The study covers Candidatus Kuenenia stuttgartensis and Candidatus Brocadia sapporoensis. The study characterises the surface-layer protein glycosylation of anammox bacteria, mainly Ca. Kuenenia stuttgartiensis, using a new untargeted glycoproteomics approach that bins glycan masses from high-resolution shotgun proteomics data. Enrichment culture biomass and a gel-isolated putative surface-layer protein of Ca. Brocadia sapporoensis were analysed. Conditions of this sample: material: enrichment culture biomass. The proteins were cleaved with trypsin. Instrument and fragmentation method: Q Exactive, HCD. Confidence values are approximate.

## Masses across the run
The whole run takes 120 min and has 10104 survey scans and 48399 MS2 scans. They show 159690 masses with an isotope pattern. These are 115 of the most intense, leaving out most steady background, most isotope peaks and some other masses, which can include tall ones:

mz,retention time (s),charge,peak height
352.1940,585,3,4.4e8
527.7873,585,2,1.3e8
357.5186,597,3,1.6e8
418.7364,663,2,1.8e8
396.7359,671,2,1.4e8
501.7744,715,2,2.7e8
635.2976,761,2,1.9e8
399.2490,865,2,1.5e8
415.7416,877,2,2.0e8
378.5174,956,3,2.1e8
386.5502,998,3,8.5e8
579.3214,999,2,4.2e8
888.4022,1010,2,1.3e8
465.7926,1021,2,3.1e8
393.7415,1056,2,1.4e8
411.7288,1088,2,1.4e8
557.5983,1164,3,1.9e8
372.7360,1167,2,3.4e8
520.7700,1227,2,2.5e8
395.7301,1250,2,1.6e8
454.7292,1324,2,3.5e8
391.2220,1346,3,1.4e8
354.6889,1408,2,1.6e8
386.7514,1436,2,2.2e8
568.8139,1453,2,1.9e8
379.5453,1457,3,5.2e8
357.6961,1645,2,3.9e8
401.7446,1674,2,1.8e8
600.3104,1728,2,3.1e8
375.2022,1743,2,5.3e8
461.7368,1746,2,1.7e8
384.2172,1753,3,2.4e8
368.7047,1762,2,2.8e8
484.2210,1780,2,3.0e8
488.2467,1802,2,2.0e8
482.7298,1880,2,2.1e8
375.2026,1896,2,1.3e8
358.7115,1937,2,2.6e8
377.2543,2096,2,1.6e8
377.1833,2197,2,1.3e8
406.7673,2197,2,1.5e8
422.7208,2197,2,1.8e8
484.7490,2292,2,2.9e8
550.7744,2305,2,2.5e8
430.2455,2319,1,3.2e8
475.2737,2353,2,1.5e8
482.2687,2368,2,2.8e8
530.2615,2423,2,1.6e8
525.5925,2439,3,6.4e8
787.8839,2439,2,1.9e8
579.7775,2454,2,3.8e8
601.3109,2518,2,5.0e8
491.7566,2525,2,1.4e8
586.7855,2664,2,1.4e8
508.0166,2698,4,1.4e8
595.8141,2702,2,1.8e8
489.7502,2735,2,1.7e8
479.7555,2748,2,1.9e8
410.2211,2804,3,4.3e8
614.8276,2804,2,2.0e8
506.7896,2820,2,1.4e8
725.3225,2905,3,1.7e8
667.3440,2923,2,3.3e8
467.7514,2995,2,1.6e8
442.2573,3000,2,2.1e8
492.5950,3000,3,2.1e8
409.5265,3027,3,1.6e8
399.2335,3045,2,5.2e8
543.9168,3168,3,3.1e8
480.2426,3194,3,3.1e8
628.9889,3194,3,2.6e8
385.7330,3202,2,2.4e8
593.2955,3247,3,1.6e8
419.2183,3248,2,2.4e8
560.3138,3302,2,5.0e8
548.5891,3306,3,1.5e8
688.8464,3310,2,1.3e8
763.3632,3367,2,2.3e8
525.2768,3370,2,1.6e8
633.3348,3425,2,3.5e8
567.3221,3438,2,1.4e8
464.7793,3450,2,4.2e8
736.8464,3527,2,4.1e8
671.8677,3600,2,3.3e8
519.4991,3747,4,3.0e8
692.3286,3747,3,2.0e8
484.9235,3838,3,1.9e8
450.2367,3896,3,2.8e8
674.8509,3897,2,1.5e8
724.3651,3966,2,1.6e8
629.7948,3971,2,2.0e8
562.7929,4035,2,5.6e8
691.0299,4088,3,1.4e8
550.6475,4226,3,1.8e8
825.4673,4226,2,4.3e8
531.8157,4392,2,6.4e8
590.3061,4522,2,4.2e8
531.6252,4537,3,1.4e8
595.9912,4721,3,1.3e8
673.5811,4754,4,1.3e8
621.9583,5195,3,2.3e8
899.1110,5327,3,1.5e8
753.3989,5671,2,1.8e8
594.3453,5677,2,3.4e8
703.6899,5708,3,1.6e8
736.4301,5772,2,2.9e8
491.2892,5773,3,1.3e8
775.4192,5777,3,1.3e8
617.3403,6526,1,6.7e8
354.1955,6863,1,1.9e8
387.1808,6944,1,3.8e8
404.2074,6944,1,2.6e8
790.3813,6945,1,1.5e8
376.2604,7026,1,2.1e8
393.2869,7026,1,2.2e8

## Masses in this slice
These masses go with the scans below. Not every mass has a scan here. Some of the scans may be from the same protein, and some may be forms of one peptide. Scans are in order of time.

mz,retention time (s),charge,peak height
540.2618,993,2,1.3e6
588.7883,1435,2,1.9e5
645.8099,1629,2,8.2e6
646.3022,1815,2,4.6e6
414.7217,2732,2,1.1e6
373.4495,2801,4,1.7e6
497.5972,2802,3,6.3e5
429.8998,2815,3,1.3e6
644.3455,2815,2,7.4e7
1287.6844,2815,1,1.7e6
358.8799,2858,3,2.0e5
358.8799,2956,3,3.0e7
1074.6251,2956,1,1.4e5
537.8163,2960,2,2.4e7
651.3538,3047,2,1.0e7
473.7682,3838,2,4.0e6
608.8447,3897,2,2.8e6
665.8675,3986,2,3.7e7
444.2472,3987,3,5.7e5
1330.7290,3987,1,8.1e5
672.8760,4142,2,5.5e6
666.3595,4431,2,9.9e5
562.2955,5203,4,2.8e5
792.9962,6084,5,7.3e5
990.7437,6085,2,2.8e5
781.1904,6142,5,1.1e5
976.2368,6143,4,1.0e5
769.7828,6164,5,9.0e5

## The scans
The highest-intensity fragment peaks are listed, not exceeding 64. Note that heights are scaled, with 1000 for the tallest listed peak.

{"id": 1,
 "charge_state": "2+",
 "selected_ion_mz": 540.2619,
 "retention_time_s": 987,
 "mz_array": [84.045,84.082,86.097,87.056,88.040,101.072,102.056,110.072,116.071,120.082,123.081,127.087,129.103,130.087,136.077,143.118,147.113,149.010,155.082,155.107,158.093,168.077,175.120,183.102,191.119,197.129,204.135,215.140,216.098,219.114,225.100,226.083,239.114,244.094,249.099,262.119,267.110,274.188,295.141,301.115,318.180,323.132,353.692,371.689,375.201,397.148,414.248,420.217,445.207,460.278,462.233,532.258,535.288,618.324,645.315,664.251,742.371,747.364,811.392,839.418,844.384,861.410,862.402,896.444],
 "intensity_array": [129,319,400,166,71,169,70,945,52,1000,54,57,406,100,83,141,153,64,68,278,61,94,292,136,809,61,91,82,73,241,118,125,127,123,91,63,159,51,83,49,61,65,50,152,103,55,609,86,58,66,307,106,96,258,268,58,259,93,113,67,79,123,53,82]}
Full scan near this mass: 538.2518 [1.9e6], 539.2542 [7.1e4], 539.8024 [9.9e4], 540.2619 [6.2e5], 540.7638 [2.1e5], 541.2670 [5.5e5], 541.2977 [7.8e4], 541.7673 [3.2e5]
Best match: AFNEGVSGNGK - 0.99
Source protein: Rhamnogalacturonan lyase domain-containing protein (kustd1713, Q1PZE4, Kuenenia stuttgartiensis)
Fragment assignments:
84.045,immonium E-H2O
84.082,immonium K-NH3
87.056,immonium N
102.056,immonium E
120.082,immonium F
129.103,y1-H2O
130.087,y1-NH3
147.113,y1
191.119,a2
204.135,y2
219.114,b2
301.115,internal-NEG
318.180,y3
375.201,y4
445.207,y5-NH3
462.233,y5
618.324,y7
747.364,y8
844.384,y9-NH3
861.410,y9

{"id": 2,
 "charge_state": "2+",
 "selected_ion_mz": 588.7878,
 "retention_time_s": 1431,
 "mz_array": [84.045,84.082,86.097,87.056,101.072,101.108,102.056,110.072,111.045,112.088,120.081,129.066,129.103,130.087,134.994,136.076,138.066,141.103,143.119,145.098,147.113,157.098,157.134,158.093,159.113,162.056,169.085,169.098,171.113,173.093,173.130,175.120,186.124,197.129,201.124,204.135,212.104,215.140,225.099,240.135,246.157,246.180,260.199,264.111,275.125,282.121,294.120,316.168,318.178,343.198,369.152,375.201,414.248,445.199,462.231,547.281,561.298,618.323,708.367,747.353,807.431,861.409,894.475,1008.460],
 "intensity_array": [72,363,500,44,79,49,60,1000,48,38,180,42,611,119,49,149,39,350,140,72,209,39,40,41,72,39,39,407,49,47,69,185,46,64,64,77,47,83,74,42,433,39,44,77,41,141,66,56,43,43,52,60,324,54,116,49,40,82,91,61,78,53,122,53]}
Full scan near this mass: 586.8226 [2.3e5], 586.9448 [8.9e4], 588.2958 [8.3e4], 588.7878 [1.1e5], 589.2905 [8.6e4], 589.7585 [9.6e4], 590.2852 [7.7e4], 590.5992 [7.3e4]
Relative to scan 1, this peptide measures about 97.05 Da heavier. Recurring here: scan 1's y1, y2, y3, y4, y5, y7 and y9. Moved by the same mass: that scan's b2 to 316.168 (b3 here).
Best match: PAFNEGVSGNGK - 0.99
Source protein: Rhamnogalacturonan lyase domain-containing protein (kustd1713, Q1PZE4, Kuenenia stuttgartiensis)
Fragment assignments:
84.045,immonium E-H2O
84.082,immonium K-NH3
87.056,immonium N
101.108,immonium K
102.056,immonium E
120.081,immonium F
129.103,y1-H2O
130.087,y1-NH3
141.103,a2
147.113,y1
169.098,b2
186.124,y2-H2O
204.135,y2
316.168,b3
318.178,y3
375.201,y4
445.199,y5-NH3
462.231,y5
561.298,y6
618.323,y7
861.409,y9

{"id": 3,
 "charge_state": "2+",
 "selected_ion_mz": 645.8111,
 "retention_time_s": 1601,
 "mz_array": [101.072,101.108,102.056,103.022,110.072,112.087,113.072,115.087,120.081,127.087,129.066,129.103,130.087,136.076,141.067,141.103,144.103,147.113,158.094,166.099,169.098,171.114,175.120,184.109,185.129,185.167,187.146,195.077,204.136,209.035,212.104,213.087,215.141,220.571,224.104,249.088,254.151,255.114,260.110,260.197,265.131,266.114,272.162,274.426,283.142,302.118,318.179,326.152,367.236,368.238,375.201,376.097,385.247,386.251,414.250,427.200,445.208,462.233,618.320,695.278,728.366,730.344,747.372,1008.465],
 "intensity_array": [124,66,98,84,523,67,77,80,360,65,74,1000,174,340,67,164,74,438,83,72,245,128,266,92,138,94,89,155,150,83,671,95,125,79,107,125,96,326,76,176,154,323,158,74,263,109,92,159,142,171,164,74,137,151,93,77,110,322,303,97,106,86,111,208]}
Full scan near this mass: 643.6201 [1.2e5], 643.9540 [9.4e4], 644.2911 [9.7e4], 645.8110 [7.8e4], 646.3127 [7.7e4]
Compared with scan 2, the neutral mass is about 114.05 Da heavier. Shared peaks include scan 2's y1, y2, y3, y4, y5 and y7. Shifted by that mass: that scan's b2 to 283.142 (b3 here).
Best match: NPAFNEGVSGNGK - 0.99
Source protein: Rhamnogalacturonan lyase domain-containing protein (kustd1713, Q1PZE4, Kuenenia stuttgartiensis)
Fragment assignments:
101.108,immonium K
102.056,immonium E
120.081,immonium F
129.103,y1-H2O
130.087,y1-NH3
147.113,y1
184.109,a2
195.077,b2-NH3
204.136,y2
212.104,b2
265.131,b3-H2O
266.114,b3-NH3
283.142,b3
318.179,y3
375.201,y4
445.208,y5-NH3
462.233,y5
618.320,y7
730.344,y8-NH3
747.372,y8
1008.465,y10

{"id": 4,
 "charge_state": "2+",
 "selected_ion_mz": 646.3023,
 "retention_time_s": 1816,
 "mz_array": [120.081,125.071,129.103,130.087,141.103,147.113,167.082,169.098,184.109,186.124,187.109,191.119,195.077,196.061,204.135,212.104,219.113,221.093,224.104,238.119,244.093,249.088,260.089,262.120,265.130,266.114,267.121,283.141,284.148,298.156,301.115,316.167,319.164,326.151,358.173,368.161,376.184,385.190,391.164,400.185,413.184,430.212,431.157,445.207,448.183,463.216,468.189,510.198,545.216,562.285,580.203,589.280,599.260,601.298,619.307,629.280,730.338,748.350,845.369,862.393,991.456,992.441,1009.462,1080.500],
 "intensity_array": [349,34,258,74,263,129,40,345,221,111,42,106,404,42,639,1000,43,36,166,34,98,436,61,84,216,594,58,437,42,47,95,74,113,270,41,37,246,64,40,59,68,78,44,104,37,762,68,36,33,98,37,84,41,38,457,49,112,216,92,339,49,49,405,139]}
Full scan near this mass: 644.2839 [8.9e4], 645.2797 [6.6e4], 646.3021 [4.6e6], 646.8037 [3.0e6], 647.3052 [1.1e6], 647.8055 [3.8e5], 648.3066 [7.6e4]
Relative to scan 3, this peptide measures about 0.98 Da heavier. The peaks in common include that scan's b2, b3, y1 and y2. Moved by the same mass: that scan's y3 to 319.164, y4 to 376.184, y5 to 463.216, y7 to 619.307, y8 to 748.350.
Best match: NPAFNEGVSGN(+0.98)GK - 0.99
Source protein: Rhamnogalacturonan lyase domain-containing protein (kustd1713, Q1PZE4, Kuenenia stuttgartiensis)
Fragment assignments:
120.081,immonium F
129.103,y1-H2O
130.087,y1-NH3
141.103,internal-PA-CO
147.113,y1
169.098,internal-PA
184.109,a2
186.124,y2-H2O
187.109,y2-NH3
191.119,internal-AF-CO
195.077,b2-NH3
204.135,y2
212.104,b2
219.113,internal-AF
244.093,internal-NE
260.089,internal-SGN(+0.98)
262.120,internal-FN
265.130,b3-H2O
266.114,b3-NH3
283.141,b3
301.115,internal-NEG
316.167,internal-PAF
319.164,y3
358.173,y4-H2O
376.184,y4
391.164,internal-FNE
400.185,internal-NEGV
413.184,b4-NH3
430.212,b4
445.207,y5-H2O
448.183,internal-FNEG
463.216,y5
562.285,y6
589.280,y12^2+
601.298,y7-H2O
619.307,y7
730.338,y8-H2O
748.350,y8
845.369,y9-NH3
862.393,y9
991.456,y10-H2O
992.441,y10-NH3
1009.462,y10
1080.500,y11

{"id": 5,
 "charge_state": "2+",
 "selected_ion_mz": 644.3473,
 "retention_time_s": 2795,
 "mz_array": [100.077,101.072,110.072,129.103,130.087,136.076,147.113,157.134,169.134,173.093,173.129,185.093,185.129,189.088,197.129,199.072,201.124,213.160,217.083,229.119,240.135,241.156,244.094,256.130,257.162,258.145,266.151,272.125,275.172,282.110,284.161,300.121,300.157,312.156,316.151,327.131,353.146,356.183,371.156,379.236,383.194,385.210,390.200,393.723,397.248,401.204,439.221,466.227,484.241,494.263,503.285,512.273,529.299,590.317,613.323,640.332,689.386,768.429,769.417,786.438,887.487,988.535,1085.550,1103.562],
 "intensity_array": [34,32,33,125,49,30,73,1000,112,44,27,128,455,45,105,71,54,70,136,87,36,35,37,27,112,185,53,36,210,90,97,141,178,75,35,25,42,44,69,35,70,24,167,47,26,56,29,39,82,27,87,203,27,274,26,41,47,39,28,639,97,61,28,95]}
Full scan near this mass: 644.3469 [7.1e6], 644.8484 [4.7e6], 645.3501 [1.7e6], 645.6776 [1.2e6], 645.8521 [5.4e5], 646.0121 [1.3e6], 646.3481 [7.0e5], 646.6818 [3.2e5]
Best match: ALDTTPVSLDQK - 0.99
Source protein: Rhamnogalacturonan lyase domain-containing protein (kustd1713, Q1PZE4, Kuenenia stuttgartiensis)
Fragment assignments:
101.072,immonium Q
129.103,y1-H2O
130.087,y1-NH3
147.113,y1
157.134,a2
169.134,internal-PV-CO
173.129,internal-SL-CO
185.129,b2
189.088,internal-DT-CO
197.129,internal-PV
199.072,internal-DT-H2O
201.124,internal-SL
217.083,internal-DT
229.119,internal-LD
244.094,internal-DQ
257.162,y2-H2O
258.145,y2-NH3
266.151,internal-PVS-H2O
275.172,y2
284.161,internal-PVS
300.157,b3
316.151,internal-SLD
383.194,b4-H2O
385.210,y7-NH3^2+
390.200,y3
393.723,y7^2+
397.248,internal-PVSL
401.204,b4
484.241,b5-H2O
503.285,y4
512.273,internal-PVSLD
590.317,y5
640.332,internal-PVSLDQ
689.386,y6
768.429,y7-H2O
769.417,y7-NH3
786.438,y7
887.487,y8
988.535,y9
1085.550,y10-H2O
1103.562,y10

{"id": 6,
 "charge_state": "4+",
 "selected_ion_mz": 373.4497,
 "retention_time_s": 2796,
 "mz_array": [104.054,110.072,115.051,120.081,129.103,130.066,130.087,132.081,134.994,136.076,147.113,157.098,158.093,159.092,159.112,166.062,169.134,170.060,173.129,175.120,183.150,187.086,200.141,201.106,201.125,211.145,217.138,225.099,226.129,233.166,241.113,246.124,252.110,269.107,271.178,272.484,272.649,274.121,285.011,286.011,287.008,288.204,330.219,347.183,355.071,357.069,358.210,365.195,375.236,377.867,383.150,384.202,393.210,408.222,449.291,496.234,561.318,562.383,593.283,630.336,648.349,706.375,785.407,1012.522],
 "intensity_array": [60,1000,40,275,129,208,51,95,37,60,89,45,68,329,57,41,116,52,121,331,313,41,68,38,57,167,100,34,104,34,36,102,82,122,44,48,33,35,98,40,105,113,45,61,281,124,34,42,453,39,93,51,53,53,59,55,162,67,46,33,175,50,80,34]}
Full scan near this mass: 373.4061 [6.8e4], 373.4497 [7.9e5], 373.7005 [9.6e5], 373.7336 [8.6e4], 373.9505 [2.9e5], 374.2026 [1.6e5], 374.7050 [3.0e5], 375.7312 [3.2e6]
Best match: PIMHNLHSWSIR - 0.99
Source protein: Rhamnogalacturonan lyase domain-containing protein (kustd1713, Q1PZE4, Kuenenia stuttgartiensis)
Fragment assignments:
104.054,immonium M
110.072,immonium H
158.093,y1-NH3
159.092,immonium W
173.129,internal-SI-CO
175.120,y1
183.150,a2
201.125,internal-SI
211.145,b2
225.099,internal-HS
241.113,internal-MH-CO
246.124,internal-SW-CO
252.110,internal-HN
269.107,internal-MH
271.178,y2-NH3
272.649,y4-NH3^2+
274.121,internal-SW
288.204,y2
358.210,y3-NH3
365.195,internal-HNL
375.236,y3
383.150,internal-MHN
384.202,y6-H2O^2+
393.210,y6^2+
496.234,internal-IMHN
561.318,y4
593.283,b5
630.336,y5-H2O
648.349,y5
706.375,b6
785.407,y6

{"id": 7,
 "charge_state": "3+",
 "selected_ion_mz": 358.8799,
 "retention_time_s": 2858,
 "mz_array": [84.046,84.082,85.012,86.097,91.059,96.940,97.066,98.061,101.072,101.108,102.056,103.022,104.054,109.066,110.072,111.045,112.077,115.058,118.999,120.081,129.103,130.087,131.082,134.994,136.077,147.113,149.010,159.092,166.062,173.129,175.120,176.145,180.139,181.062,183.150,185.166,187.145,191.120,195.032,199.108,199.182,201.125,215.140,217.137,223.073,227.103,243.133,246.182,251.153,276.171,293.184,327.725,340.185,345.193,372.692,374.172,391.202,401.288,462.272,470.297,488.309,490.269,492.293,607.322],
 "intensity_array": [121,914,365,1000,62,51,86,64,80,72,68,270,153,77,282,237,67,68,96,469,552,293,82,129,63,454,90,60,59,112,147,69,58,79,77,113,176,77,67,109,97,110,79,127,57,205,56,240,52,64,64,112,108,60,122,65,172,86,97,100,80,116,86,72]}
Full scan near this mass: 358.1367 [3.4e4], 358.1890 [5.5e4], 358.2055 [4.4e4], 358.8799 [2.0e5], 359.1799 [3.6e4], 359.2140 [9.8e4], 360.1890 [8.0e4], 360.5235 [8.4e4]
Best match: KFDVPEIVK - 0.99
Source protein: Rhamnogalacturonan lyase domain-containing protein (kustd1713, Q1PZE4, Kuenenia stuttgartiensis)
Fragment assignments:
84.046,immonium E-H2O
84.082,immonium K-NH3
86.097,immonium L/I
101.108,a1
102.056,immonium E
120.081,immonium F
129.103,y1-H2O
130.087,y1-NH3
147.113,y1
180.139,y3^2+
246.182,y2
276.171,b2
293.184,y5^2+
340.185,internal-PEI
374.172,b3-NH3
391.202,b3
462.272,a4
470.297,y4-H2O
488.309,y4
490.269,b4

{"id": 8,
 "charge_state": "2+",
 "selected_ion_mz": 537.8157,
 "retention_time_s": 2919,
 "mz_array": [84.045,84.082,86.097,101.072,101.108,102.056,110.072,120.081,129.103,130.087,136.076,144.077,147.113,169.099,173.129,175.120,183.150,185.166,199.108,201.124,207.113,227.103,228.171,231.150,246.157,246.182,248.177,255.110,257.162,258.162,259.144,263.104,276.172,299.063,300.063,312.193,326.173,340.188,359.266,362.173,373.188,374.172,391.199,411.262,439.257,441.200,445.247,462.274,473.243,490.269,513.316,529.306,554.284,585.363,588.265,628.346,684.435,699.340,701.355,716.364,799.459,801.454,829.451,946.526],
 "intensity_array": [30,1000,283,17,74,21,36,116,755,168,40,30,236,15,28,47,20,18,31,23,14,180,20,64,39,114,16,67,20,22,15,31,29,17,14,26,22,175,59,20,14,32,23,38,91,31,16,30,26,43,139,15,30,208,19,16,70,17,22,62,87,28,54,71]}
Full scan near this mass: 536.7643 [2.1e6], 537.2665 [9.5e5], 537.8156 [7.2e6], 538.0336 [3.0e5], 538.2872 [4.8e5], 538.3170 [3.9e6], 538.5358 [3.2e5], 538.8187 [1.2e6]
Same neutral mass as scan 7, in a different charge state. The peaks in common include that scan's b2, b3, b4, y1 and y2.
Best match: KFDVPEIVK - 0.99
Source protein: Rhamnogalacturonan lyase domain-containing protein (kustd1713, Q1PZE4, Kuenenia stuttgartiensis)
Fragment assignments:
84.045,immonium E-H2O
84.082,immonium K-NH3
86.097,immonium L/I
101.108,a1
102.056,immonium E
120.081,immonium F
129.103,y1-H2O
130.087,y1-NH3
147.113,y1
228.171,y2-H2O
246.182,y2
248.177,a2
258.162,b2-H2O
259.144,b2-NH3
276.172,b2
326.173,internal-VPE
340.188,internal-PEI
359.266,y3
362.173,internal-FDV
373.188,b3-H2O
374.172,b3-NH3
391.199,b3
439.257,internal-VPEI
441.200,internal-DVPE
462.274,a4
473.243,b4-NH3
490.269,b4
529.306,precursor-NH3^2+
585.363,y5
684.435,y6
699.340,b6-NH3
716.364,b6
799.459,y7
801.454,a7
829.451,b7
946.526,y8

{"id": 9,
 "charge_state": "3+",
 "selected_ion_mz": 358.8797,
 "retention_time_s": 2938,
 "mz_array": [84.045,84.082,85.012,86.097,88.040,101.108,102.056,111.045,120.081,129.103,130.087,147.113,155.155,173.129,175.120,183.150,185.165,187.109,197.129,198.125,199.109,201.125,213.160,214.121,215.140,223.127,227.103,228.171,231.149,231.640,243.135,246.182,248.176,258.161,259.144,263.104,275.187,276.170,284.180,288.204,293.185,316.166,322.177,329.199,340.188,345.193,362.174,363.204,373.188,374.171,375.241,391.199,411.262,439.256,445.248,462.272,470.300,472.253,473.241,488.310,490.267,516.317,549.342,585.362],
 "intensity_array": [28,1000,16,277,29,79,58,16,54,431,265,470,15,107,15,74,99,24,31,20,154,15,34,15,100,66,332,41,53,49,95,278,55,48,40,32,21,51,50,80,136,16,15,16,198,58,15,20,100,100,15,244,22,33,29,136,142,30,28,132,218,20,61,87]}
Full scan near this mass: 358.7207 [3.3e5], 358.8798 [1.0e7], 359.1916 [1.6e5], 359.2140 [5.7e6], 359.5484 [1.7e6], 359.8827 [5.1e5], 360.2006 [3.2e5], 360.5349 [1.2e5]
Same neutral mass as scan 8, at another charge and at about the same time. Shared peaks include that scan's b2, b3, b4, y1, y2 and y5.
Best match: KFDVPEIVK - 0.99
Source protein: Rhamnogalacturonan lyase domain-containing protein (kustd1713, Q1PZE4, Kuenenia stuttgartiensis)
Fragment assignments:
84.045,immonium E-H2O
84.082,immonium K-NH3
86.097,immonium L/I
88.040,immonium D
101.108,a1
102.056,immonium E
120.081,immonium F
129.103,y1-H2O
130.087,y1-NH3
147.113,y1
185.165,internal-IV-CO
197.129,internal-VP
199.109,internal-PE-CO
213.160,internal-IV
215.140,internal-EI-CO
227.103,internal-PE
228.171,y2-H2O
243.135,internal-EI
246.182,y2
248.176,a2
258.161,b2-H2O
259.144,b2-NH3
263.104,internal-FD
276.170,b2
284.180,y5-H2O^2+
293.185,y5^2+
322.177,internal-PEI-H2O
340.188,internal-PEI
362.174,internal-FDV
363.204,a3
373.188,b3-H2O
374.171,b3-NH3
391.199,b3
439.256,internal-VPEI
462.272,a4
470.300,y4-H2O
472.253,b4-H2O
473.241,b4-NH3
488.310,y4
490.267,b4
585.362,y5

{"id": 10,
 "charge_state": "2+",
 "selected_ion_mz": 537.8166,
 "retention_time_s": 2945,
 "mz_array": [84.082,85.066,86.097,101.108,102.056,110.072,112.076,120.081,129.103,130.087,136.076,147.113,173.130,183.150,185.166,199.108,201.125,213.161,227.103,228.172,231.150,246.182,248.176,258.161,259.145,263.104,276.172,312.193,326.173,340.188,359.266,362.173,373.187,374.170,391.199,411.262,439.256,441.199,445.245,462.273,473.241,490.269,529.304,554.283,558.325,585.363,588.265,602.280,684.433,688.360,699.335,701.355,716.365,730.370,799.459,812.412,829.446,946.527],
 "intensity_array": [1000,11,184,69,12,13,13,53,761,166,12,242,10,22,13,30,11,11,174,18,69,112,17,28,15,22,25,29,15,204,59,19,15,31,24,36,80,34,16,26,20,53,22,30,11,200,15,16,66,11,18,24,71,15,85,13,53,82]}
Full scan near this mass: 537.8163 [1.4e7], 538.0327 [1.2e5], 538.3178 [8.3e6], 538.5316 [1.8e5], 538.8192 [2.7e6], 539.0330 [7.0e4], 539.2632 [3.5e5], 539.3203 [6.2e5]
Same neutral mass as scan 7, in a different charge state. Shared peaks include scan 7's b2, b3, b4, y1 and y2.
Best match: KFDVPEIVK - 0.99
Source protein: Rhamnogalacturonan lyase domain-containing protein (kustd1713, Q1PZE4, Kuenenia stuttgartiensis)
Fragment assignments:
84.082,immonium K-NH3
86.097,immonium L/I
101.108,a1
102.056,immonium E
120.081,immonium F
129.103,y1-H2O
130.087,y1-NH3
147.113,y1
228.172,y2-H2O
246.182,y2
248.176,a2
258.161,b2-H2O
259.145,b2-NH3
276.172,b2
326.173,internal-VPE
340.188,internal-PEI
359.266,y3
362.173,internal-FDV
373.187,b3-H2O
374.170,b3-NH3
391.199,b3
439.256,internal-VPEI
441.199,internal-DVPE
462.273,a4
473.241,b4-NH3
490.269,b4
529.304,precursor-NH3^2+
585.363,y5
684.433,y6
699.335,b6-NH3
716.365,b6
799.459,y7
829.446,b7
946.527,y8

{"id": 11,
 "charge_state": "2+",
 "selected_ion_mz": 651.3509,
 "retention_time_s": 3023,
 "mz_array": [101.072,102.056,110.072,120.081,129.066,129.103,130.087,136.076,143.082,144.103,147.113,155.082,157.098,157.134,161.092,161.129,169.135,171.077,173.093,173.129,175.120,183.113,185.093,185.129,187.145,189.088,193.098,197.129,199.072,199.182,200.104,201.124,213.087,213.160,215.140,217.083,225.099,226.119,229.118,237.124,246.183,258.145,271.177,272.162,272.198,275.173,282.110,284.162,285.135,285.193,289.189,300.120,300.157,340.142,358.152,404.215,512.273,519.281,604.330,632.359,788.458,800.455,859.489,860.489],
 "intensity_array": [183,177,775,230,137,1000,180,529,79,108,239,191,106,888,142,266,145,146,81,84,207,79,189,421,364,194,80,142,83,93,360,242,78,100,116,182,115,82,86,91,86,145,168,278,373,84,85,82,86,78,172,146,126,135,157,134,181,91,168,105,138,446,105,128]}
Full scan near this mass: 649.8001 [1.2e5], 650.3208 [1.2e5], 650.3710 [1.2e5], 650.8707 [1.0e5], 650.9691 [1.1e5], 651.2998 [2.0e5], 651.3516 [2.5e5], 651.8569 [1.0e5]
Best match: unassigned

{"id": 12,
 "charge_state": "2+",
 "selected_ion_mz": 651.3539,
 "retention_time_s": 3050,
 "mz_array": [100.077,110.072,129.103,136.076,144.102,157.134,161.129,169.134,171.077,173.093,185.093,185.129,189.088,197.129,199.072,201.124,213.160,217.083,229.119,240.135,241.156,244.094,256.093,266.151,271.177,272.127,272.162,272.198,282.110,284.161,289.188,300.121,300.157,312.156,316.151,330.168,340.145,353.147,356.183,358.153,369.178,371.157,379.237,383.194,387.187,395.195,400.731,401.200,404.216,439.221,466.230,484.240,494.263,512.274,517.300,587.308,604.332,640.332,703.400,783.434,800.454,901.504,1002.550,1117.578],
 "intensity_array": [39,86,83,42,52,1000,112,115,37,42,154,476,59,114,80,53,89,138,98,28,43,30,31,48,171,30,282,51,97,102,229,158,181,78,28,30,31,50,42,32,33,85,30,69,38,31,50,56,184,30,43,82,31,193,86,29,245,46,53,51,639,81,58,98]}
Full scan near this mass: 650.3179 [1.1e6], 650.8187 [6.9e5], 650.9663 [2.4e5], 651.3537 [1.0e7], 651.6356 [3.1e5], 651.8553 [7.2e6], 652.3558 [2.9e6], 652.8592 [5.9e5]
Best match: no peptide assigned

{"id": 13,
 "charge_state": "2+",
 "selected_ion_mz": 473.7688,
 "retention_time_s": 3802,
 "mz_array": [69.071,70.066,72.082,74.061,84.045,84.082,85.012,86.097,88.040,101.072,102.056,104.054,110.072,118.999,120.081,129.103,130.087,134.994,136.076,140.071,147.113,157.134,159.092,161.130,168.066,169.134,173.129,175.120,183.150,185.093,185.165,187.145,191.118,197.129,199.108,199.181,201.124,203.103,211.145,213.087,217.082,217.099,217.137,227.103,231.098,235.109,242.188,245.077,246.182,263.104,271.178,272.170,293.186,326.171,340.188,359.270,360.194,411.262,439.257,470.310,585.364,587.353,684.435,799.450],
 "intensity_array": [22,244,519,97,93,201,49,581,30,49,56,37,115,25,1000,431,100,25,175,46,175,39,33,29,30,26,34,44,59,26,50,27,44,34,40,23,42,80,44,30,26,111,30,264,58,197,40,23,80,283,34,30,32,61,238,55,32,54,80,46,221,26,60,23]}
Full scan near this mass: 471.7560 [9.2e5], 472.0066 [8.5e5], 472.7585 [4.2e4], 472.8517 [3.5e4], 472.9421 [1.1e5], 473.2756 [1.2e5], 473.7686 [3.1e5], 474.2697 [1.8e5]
Compared with scan 8, this peptide measures about 128.09 Da lighter. Shared peaks include that scan's y1, y2, y3, y5, y6 and y7. Moved by the same mass: scan 8's b3 to 263.104 (b2 here).
Best match: FDVPEIVK - 0.99
Source protein: Rhamnogalacturonan lyase domain-containing protein (kustd1713, Q1PZE4, Kuenenia stuttgartiensis)
Fragment assignments:
70.066,immonium P
72.082,immonium V
84.045,immonium E-H2O
84.082,immonium K-NH3
86.097,immonium L/I
88.040,immonium D
102.056,immonium E
120.081,immonium F
129.103,y1-H2O
130.087,y1-NH3
147.113,y1
169.134,internal-VP-CO
197.129,internal-VP
199.108,internal-PE-CO
227.103,internal-PE
235.109,a2
246.182,y2
263.104,b2
293.186,y5^2+
326.171,internal-VPE
340.188,internal-PEI
359.270,y3
439.257,internal-VPEI
585.364,y5
684.435,y6
799.450,y7

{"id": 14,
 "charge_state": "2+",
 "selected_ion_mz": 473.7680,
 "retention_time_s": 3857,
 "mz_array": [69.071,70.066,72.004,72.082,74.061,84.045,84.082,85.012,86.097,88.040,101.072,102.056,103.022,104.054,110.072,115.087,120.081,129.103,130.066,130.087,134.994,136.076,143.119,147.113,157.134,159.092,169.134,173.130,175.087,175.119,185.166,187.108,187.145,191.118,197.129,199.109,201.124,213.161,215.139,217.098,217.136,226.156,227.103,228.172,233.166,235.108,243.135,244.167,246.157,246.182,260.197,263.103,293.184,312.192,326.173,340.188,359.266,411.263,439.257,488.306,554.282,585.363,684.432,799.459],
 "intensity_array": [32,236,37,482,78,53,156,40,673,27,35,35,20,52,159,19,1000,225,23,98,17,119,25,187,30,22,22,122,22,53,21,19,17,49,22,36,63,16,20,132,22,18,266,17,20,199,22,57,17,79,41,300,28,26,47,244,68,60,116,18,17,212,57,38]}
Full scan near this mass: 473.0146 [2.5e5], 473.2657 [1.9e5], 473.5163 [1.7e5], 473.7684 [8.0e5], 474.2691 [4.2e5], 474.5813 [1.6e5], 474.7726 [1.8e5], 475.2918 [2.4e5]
The same precursor as scan 13. Shared peaks include scan 13's b2, y1, y2, y3, y5, y5^2+, y6 and y7.
Best match: FDVPEIVK - 0.99
Source protein: Rhamnogalacturonan lyase domain-containing protein (kustd1713, Q1PZE4, Kuenenia stuttgartiensis)
Fragment assignments:
70.066,immonium P
72.082,immonium V
84.045,immonium E-H2O
84.082,immonium K-NH3
86.097,immonium L/I
88.040,immonium D
102.056,immonium E
120.081,immonium F
129.103,y1-H2O
130.087,y1-NH3
147.113,y1
169.134,internal-VP-CO
185.166,internal-IV-CO
197.129,internal-VP
199.109,internal-PE-CO
213.161,internal-IV
215.139,internal-EI-CO
227.103,internal-PE
228.172,y2-H2O
235.108,a2
243.135,internal-EI
246.182,y2
263.103,b2
293.184,y5^2+
326.173,internal-VPE
340.188,internal-PEI
359.266,y3
439.257,internal-VPEI
488.306,y4
585.363,y5
684.432,y6
799.459,y7

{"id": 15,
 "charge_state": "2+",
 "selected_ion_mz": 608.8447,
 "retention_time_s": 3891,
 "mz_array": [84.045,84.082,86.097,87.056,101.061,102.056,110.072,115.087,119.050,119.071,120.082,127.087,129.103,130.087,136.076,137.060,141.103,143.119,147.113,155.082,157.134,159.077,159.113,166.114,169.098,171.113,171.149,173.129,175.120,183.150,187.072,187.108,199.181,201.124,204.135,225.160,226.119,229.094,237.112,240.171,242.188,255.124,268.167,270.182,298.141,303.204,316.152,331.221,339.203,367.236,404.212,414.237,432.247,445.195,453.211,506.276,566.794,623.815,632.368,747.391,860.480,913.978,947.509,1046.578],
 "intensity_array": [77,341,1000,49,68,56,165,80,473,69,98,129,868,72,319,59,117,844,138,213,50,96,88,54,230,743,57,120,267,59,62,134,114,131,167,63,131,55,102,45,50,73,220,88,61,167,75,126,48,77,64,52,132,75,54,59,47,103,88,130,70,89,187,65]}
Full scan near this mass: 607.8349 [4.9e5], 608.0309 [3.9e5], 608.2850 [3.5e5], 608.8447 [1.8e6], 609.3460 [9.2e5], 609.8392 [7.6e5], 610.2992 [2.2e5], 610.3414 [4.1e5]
Best match: AVVSLDSIEVGK - 0.99
Source protein: Rhamnogalacturonan lyase domain-containing protein (kustd1713, Q1PZE4, Kuenenia stuttgartiensis)
Fragment assignments:
84.045,immonium E-H2O
84.082,immonium K-NH3
86.097,immonium L/I
102.056,immonium E
129.103,y1-H2O
130.087,y1-NH3
143.119,a2
147.113,y1
171.113,b2
173.129,internal-SL-CO
187.108,y2-NH3
201.124,internal-SL
204.135,y2
242.188,a3
270.182,b3
298.141,internal-SLD-H2O
303.204,y3
316.152,internal-SLD
339.203,b4-H2O
414.237,y4-H2O
432.247,y4
445.195,internal-DSIE
632.368,y6
747.391,y7
860.480,y8
947.509,y9
1046.578,y10

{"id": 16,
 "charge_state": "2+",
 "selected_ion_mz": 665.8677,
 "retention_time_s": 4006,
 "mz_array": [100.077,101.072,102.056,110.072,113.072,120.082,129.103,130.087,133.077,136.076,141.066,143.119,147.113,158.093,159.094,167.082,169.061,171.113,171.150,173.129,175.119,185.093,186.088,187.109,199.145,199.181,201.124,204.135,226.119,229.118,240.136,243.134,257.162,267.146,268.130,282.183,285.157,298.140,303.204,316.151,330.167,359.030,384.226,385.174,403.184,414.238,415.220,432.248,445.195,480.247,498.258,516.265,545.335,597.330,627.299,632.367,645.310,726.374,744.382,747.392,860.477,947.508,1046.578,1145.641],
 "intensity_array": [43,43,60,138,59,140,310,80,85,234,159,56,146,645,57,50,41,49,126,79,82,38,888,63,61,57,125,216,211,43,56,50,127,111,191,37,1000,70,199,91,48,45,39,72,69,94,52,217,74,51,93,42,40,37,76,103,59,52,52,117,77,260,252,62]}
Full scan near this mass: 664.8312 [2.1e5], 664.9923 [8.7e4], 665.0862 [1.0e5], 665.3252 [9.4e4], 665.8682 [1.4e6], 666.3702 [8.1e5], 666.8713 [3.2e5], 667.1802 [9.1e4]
Relative to scan 15, the neutral mass is about 114.05 Da heavier. Shared peaks include scan 15's y2, y3, y4, y6, y7, y8, y9 and y10. Shifted by that mass: scan 15's b2 to 285.157 (b3 here), b3 to 384.226 (b4 here).
Best match: NAVVSLDSIEVGK - 0.99
Source protein: Rhamnogalacturonan lyase domain-containing protein (kustd1713, Q1PZE4, Kuenenia stuttgartiensis)
Fragment assignments:
102.056,immonium E
129.103,y1-H2O
130.087,y1-NH3
143.119,internal-AV-CO
147.113,y1
158.093,a2
169.061,b2-NH3
171.113,internal-AV
171.150,internal-VV-CO
173.129,internal-SL-CO
186.088,b2
187.109,y2-NH3
199.145,internal-VV
201.124,internal-SL
204.135,y2
229.118,internal-LD
243.134,internal-IE
257.162,a3
267.146,b3-H2O
268.130,b3-NH3
285.157,b3
298.140,internal-SLD-H2O
303.204,y3
316.151,internal-SLD
330.167,internal-SIE
384.226,b4
403.184,internal-SLDS
414.238,y4-H2O
415.220,y4-NH3
432.248,y4
445.195,internal-DSIE
545.335,y5
632.367,y6
747.392,y7
860.477,y8
947.508,y9
1046.578,y10
1145.641,y11

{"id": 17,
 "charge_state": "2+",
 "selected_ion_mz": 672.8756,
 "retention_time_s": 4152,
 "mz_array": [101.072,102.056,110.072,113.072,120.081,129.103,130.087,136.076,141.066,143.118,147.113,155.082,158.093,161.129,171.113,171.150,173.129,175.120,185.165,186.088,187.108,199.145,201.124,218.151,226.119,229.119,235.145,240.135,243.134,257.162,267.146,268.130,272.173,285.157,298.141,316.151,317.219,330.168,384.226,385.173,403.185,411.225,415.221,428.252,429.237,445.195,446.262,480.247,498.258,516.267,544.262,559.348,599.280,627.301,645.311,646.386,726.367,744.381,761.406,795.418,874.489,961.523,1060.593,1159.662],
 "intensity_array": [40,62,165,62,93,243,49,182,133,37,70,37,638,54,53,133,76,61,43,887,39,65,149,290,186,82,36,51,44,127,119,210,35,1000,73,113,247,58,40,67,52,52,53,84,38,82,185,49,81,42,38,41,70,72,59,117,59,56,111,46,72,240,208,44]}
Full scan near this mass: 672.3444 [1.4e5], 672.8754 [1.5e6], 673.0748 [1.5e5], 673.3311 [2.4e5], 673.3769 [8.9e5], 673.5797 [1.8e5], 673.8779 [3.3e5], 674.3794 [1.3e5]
Best match: not identified

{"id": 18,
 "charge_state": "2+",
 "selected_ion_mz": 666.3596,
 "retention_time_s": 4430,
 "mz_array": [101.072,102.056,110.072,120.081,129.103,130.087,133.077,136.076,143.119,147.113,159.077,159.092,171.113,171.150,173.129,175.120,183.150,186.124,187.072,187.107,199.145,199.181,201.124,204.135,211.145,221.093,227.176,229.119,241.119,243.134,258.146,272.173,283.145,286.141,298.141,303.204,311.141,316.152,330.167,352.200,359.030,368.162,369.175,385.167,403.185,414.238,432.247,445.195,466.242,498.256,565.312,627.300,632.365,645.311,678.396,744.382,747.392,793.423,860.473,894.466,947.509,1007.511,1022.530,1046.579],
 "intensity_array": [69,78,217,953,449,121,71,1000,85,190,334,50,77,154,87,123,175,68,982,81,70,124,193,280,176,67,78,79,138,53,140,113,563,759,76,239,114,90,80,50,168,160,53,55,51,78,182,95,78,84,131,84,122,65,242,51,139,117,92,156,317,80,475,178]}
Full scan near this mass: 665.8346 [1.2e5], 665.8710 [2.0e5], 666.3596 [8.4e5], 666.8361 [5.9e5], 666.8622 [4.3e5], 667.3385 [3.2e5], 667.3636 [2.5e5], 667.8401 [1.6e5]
Compared with scan 16, the neutral mass is about 0.98 Da heavier. The peaks in common include scan 16's y2, y3, y4, y6, y7, y8, y9 and y10. Moved by the same mass: scan 16's b2 to 187.072, b3 to 286.141.
Best match: N(+0.98)AVVSLDSIEVGK - 0.98
Source protein: Rhamnogalacturonan lyase domain-containing protein (kustd1713, Q1PZE4, Kuenenia stuttgartiensis)
Fragment assignments:
102.056,immonium E
129.103,y1-H2O
130.087,y1-NH3
147.113,y1
159.077,a2
186.124,y2-H2O
187.072,b2
187.107,y2-NH3
204.135,y2
258.146,a3
286.141,b3
298.141,internal-SLD-H2O
303.204,y3
316.152,internal-SLD
330.167,internal-SIE
403.185,internal-SLDS
414.238,y4-H2O
432.247,y4
445.195,internal-DSIE
632.365,y6
747.392,y7
860.473,y8
947.509,y9
1046.579,y10

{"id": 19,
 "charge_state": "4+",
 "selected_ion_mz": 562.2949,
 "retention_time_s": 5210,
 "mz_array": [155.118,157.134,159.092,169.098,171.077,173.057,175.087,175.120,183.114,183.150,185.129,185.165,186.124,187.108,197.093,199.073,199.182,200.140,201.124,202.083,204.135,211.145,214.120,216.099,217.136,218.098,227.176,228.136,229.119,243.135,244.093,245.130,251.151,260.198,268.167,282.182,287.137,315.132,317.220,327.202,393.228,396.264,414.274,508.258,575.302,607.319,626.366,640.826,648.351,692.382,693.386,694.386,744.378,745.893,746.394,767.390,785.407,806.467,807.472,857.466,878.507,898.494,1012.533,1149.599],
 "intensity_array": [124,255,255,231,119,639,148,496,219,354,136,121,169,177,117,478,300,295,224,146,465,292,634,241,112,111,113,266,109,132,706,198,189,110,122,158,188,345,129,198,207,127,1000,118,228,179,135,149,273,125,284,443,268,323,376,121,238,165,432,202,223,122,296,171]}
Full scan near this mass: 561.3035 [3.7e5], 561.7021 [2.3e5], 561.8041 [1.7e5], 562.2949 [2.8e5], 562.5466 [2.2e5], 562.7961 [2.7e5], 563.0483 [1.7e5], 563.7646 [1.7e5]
Against scan 6, this peptide measures about 755.38 Da heavier. Recurring here: scan 6's y1, y5 and y6.
Best match: VNLLNSDPIMHNLHSWSIR - 0.99
Source protein: Rhamnogalacturonan lyase domain-containing protein (kustd1713, Q1PZE4, Kuenenia stuttgartiensis)
Fragment assignments:
159.092,immonium W
175.120,y1
186.124,a2
197.093,b2-NH3
214.120,b2
327.202,b3
575.302,y9^2+
640.826,y10^2+
648.351,y5
745.893,y12^2+
746.394,y12^2+ isotope
785.407,y6
898.494,y7
1012.533,y8
1149.599,y9

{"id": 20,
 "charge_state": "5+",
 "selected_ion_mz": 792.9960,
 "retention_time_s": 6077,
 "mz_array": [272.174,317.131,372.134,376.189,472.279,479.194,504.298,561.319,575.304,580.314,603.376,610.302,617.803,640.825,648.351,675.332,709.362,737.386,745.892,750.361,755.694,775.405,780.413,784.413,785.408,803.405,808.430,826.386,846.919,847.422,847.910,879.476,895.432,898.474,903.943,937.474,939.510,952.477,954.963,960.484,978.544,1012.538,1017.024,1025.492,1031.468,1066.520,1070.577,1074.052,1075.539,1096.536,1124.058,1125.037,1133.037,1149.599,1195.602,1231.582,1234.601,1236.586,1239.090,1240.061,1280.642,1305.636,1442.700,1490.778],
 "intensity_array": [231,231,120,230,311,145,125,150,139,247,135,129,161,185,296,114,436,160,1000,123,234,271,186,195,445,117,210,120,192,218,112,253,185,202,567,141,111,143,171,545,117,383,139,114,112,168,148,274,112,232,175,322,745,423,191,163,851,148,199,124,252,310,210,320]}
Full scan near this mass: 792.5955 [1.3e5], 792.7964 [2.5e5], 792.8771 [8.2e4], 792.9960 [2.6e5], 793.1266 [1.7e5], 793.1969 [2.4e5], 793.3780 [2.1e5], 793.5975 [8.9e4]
Best match: GC(+57.02)VFEPHVVAVC(+57.02)AGTEVNLLNSDPIMHNLHSWSIR picked at isotope +2 - 0.99
Source protein: Rhamnogalacturonan lyase domain-containing protein (kustd1713, Q1PZE4, Kuenenia stuttgartiensis)
Fragment assignments:
317.131,b3
376.189,internal-VFE
504.298,internal-PHVVA
561.319,y4
575.304,y9^2+
640.825,y10^2+
648.351,y5
737.386,y12-NH3^2+
745.892,y12^2+
785.408,y6
803.405,y13^2+
846.919,y14^2+
847.422,y14^2+ isotope
895.432,y15-NH3^2+
903.943,y15^2+
960.484,y16^2+
1012.538,y8
1017.024,y17^2+
1025.492,b9
1074.052,y18^2+
1096.536,b10
1149.599,y9
1195.602,b11
1280.642,y10
1490.778,y12

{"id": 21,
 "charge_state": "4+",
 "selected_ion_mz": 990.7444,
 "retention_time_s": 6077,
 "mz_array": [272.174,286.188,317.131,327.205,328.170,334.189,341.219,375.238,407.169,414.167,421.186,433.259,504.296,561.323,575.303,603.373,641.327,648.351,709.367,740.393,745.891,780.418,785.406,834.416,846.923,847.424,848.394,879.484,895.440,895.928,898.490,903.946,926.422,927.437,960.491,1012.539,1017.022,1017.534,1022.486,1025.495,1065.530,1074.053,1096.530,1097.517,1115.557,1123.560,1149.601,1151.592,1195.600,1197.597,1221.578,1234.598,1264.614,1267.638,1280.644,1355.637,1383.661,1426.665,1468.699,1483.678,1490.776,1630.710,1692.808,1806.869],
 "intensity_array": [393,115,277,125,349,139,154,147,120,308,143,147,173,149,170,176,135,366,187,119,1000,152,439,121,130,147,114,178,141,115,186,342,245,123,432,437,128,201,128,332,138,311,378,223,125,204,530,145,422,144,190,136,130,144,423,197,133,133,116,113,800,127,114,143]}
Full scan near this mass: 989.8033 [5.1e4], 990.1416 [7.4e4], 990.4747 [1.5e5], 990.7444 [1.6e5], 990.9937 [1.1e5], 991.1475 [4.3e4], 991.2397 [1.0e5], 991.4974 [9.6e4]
Best match: GC(+57.02)VFEPHVVAVC(+57.02)AGTEVNLLNSDPIMHNLHSWSIR picked at isotope +1 - 0.98
Source protein: Rhamnogalacturonan lyase domain-containing protein (kustd1713, Q1PZE4, Kuenenia stuttgartiensis)
Fragment assignments:
317.131,b3
327.205,internal-VNL
334.189,internal-PHV
341.219,internal-NLL
375.238,y3
414.167,internal-NSDP
433.259,internal-PHVV
504.296,internal-PHVVA
561.323,y4
575.303,y9^2+
648.351,y5
745.891,y12^2+
785.406,y6
846.923,y14^2+
847.424,y14^2+ isotope
848.394,b16-H2O^2+
895.440,y15-NH3^2+
898.490,y7
903.946,y15^2+
926.422,b8
960.491,y16^2+
1012.539,y8
1017.022,y17^2+
1025.495,b9
1065.530,y18-NH3^2+
1074.053,y18^2+
1096.530,b10
1149.601,y9
1195.600,b11
1280.644,y10
1355.637,b12
1426.665,b13
1483.678,b14
1490.776,y12
1692.808,y14
1806.869,y15

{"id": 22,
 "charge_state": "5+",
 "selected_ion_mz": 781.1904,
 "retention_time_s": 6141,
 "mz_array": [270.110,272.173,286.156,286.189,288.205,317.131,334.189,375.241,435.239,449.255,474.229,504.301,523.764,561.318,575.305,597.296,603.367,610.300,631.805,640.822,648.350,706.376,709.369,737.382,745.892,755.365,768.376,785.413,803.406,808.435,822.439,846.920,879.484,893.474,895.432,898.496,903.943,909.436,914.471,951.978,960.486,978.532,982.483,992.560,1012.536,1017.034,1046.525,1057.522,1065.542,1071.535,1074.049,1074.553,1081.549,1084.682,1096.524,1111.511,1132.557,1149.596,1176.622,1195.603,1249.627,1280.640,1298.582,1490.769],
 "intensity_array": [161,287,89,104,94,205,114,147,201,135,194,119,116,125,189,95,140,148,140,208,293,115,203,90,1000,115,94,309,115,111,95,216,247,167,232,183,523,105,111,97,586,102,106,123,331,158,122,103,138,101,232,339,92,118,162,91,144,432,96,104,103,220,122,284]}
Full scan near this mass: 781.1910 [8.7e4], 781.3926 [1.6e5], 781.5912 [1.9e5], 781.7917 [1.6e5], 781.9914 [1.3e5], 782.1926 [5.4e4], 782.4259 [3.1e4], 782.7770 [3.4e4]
Compared with scan 19, the neutral mass is about 1655.77 Da heavier. The peaks in common include that scan's y5, y6, y7, y8, y9, y9^2+, y10^2+ and y12^2+.
Best match: C(+57.02)VFEPHVVAVC(+57.02)AGTEVNLLNSDPIMHNLHSWSIR - 0.99
Source protein: Rhamnogalacturonan lyase domain-containing protein (kustd1713, Q1PZE4, Kuenenia stuttgartiensis)
Fragment assignments:
288.205,y2
334.189,internal-PHV
375.241,y3
561.318,y4
575.305,y9^2+
603.367,internal-PHVVAV
640.822,y10^2+
648.350,y5
706.376,internal-PIMHNL
737.382,y12-NH3^2+
745.892,y12^2+
755.365,b14-H2O^2+
768.376,y6-NH3
785.413,y6
803.406,y13^2+
846.920,y14^2+
895.432,y15-NH3^2+
898.496,y7
903.943,y15^2+
951.978,y16-NH3^2+
960.486,y16^2+
1012.536,y8
1017.034,y17^2+
1065.542,y18-NH3^2+
1074.049,y18^2+
1074.553,y18^2+ isotope
1149.596,y9
1280.640,y10
1490.769,y12

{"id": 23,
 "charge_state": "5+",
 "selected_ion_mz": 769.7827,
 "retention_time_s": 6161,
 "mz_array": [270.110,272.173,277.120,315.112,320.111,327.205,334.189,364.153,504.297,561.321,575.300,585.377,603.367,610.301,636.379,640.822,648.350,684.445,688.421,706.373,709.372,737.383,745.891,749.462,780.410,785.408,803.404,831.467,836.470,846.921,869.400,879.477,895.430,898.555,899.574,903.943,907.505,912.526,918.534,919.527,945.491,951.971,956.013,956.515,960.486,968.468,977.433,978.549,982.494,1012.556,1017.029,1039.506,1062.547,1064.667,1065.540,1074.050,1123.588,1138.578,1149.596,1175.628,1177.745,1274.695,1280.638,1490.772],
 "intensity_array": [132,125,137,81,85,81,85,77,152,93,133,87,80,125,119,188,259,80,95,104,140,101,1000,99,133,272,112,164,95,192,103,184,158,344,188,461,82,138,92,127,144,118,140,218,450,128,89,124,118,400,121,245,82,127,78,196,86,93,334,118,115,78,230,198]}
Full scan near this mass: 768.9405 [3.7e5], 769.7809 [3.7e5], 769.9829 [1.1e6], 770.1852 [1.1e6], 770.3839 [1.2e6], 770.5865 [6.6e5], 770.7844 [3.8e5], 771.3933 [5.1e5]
Compared with scan 22, the neutral mass is about 57.04 Da lighter. Shared peaks include scan 22's y12, y12^2+, y13^2+, y14^2+, y15^2+, y16^2+, y17^2+ and y18^2+.
Best match: GCVFEPHVVAVCAGTEVNLLNSDPIMHNLHSWSIR - 0.99
Source protein: Rhamnogalacturonan lyase domain-containing protein (kustd1713, Q1PZE4, Kuenenia stuttgartiensis)
Fragment assignments:
277.120,internal-FE
327.205,internal-VNL
334.189,internal-PHV
504.297,internal-PHVVA
561.321,y4
575.300,y9^2+
603.367,internal-PHVVAV
640.822,y10^2+
648.350,y5
706.373,internal-PIMHNL
737.383,y12-NH3^2+
745.891,y12^2+
785.408,y6
803.404,y13^2+
846.921,y14^2+
869.400,b8
895.430,y15-NH3^2+
903.943,y15^2+
951.971,y16-NH3^2+
960.486,y16^2+
968.468,b9
1017.029,y17^2+
1039.506,b10
1065.540,y18-NH3^2+
1074.050,y18^2+
1123.588,y19^2+
1138.578,b11
1149.596,y9
1280.638,y10
1490.772,y12

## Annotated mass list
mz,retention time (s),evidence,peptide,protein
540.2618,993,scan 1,AFNEGVSGNGK,Rhamnogalacturonan lyase domain-containing protein (Q1PZE4)
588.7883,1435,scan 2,PAFNEGVSGNGK,Rhamnogalacturonan lyase domain-containing protein (Q1PZE4)
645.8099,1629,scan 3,NPAFNEGVSGNGK,Rhamnogalacturonan lyase domain-containing protein (Q1PZE4)
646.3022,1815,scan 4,NPAFNEGVSGN(+0.98)GK,Rhamnogalacturonan lyase domain-containing protein (Q1PZE4)
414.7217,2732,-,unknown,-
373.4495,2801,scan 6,PIMHNLHSWSIR,Rhamnogalacturonan lyase domain-containing protein (Q1PZE4)
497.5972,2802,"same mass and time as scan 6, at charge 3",PIMHNLHSWSIR,Rhamnogalacturonan lyase domain-containing protein (Q1PZE4)
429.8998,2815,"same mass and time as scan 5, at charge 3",ALDTTPVSLDQK,Rhamnogalacturonan lyase domain-containing protein (Q1PZE4)
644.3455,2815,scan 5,ALDTTPVSLDQK,Rhamnogalacturonan lyase domain-containing protein (Q1PZE4)
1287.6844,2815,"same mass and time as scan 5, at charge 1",ALDTTPVSLDQK,Rhamnogalacturonan lyase domain-containing protein (Q1PZE4)
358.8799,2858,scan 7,KFDVPEIVK,Rhamnogalacturonan lyase domain-containing protein (Q1PZE4)
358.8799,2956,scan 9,KFDVPEIVK,Rhamnogalacturonan lyase domain-containing protein (Q1PZE4)
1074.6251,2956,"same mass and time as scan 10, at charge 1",KFDVPEIVK,Rhamnogalacturonan lyase domain-containing protein (Q1PZE4)
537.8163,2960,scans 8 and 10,KFDVPEIVK,Rhamnogalacturonan lyase domain-containing protein (Q1PZE4)
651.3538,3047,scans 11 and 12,unknown,-
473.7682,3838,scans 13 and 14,FDVPEIVK,Rhamnogalacturonan lyase domain-containing protein (Q1PZE4)
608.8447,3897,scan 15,AVVSLDSIEVGK,Rhamnogalacturonan lyase domain-containing protein (Q1PZE4)
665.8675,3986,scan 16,NAVVSLDSIEVGK,Rhamnogalacturonan lyase domain-containing protein (Q1PZE4)
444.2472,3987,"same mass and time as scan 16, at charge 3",NAVVSLDSIEVGK,Rhamnogalacturonan lyase domain-containing protein (Q1PZE4)
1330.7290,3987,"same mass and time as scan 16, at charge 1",NAVVSLDSIEVGK,Rhamnogalacturonan lyase domain-containing protein (Q1PZE4)
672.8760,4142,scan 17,unknown,-
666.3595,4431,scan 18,N(+0.98)AVVSLDSIEVGK,Rhamnogalacturonan lyase domain-containing protein (Q1PZE4)
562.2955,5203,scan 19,VNLLNSDPIMHNLHSWSIR,Rhamnogalacturonan lyase domain-containing protein (Q1PZE4)
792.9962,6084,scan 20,GC(+57.02)VFEPHVVAVC(+57.02)AGTEVNLLNSDPIMHNLHSWSIR picked at isotope +2,Rhamnogalacturonan lyase domain-containing protein (Q1PZE4)
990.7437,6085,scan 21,GC(+57.02)VFEPHVVAVC(+57.02)AGTEVNLLNSDPIMHNLHSWSIR picked at isotope +1,Rhamnogalacturonan lyase domain-containing protein (Q1PZE4)
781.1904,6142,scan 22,C(+57.02)VFEPHVVAVC(+57.02)AGTEVNLLNSDPIMHNLHSWSIR,Rhamnogalacturonan lyase domain-containing protein (Q1PZE4)
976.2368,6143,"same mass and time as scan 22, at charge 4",C(+57.02)VFEPHVVAVC(+57.02)AGTEVNLLNSDPIMHNLHSWSIR,Rhamnogalacturonan lyase domain-containing protein (Q1PZE4)
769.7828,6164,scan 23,GCVFEPHVVAVCAGTEVNLLNSDPIMHNLHSWSIR,Rhamnogalacturonan lyase domain-containing protein (Q1PZE4)

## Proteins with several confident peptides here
- Scans 1, 2, 3, 4, 5, 6, 7, 8, 9, 10, 13, 14, 15, 16, 18, 19, 20, 21, 22 and 23: 12 peptides of Rhamnogalacturonan lyase domain-containing protein (kustd1713, Q1PZE4, Kuenenia stuttgartiensis). These scans cover residues 95-167 and 171-179 of its 252 residues.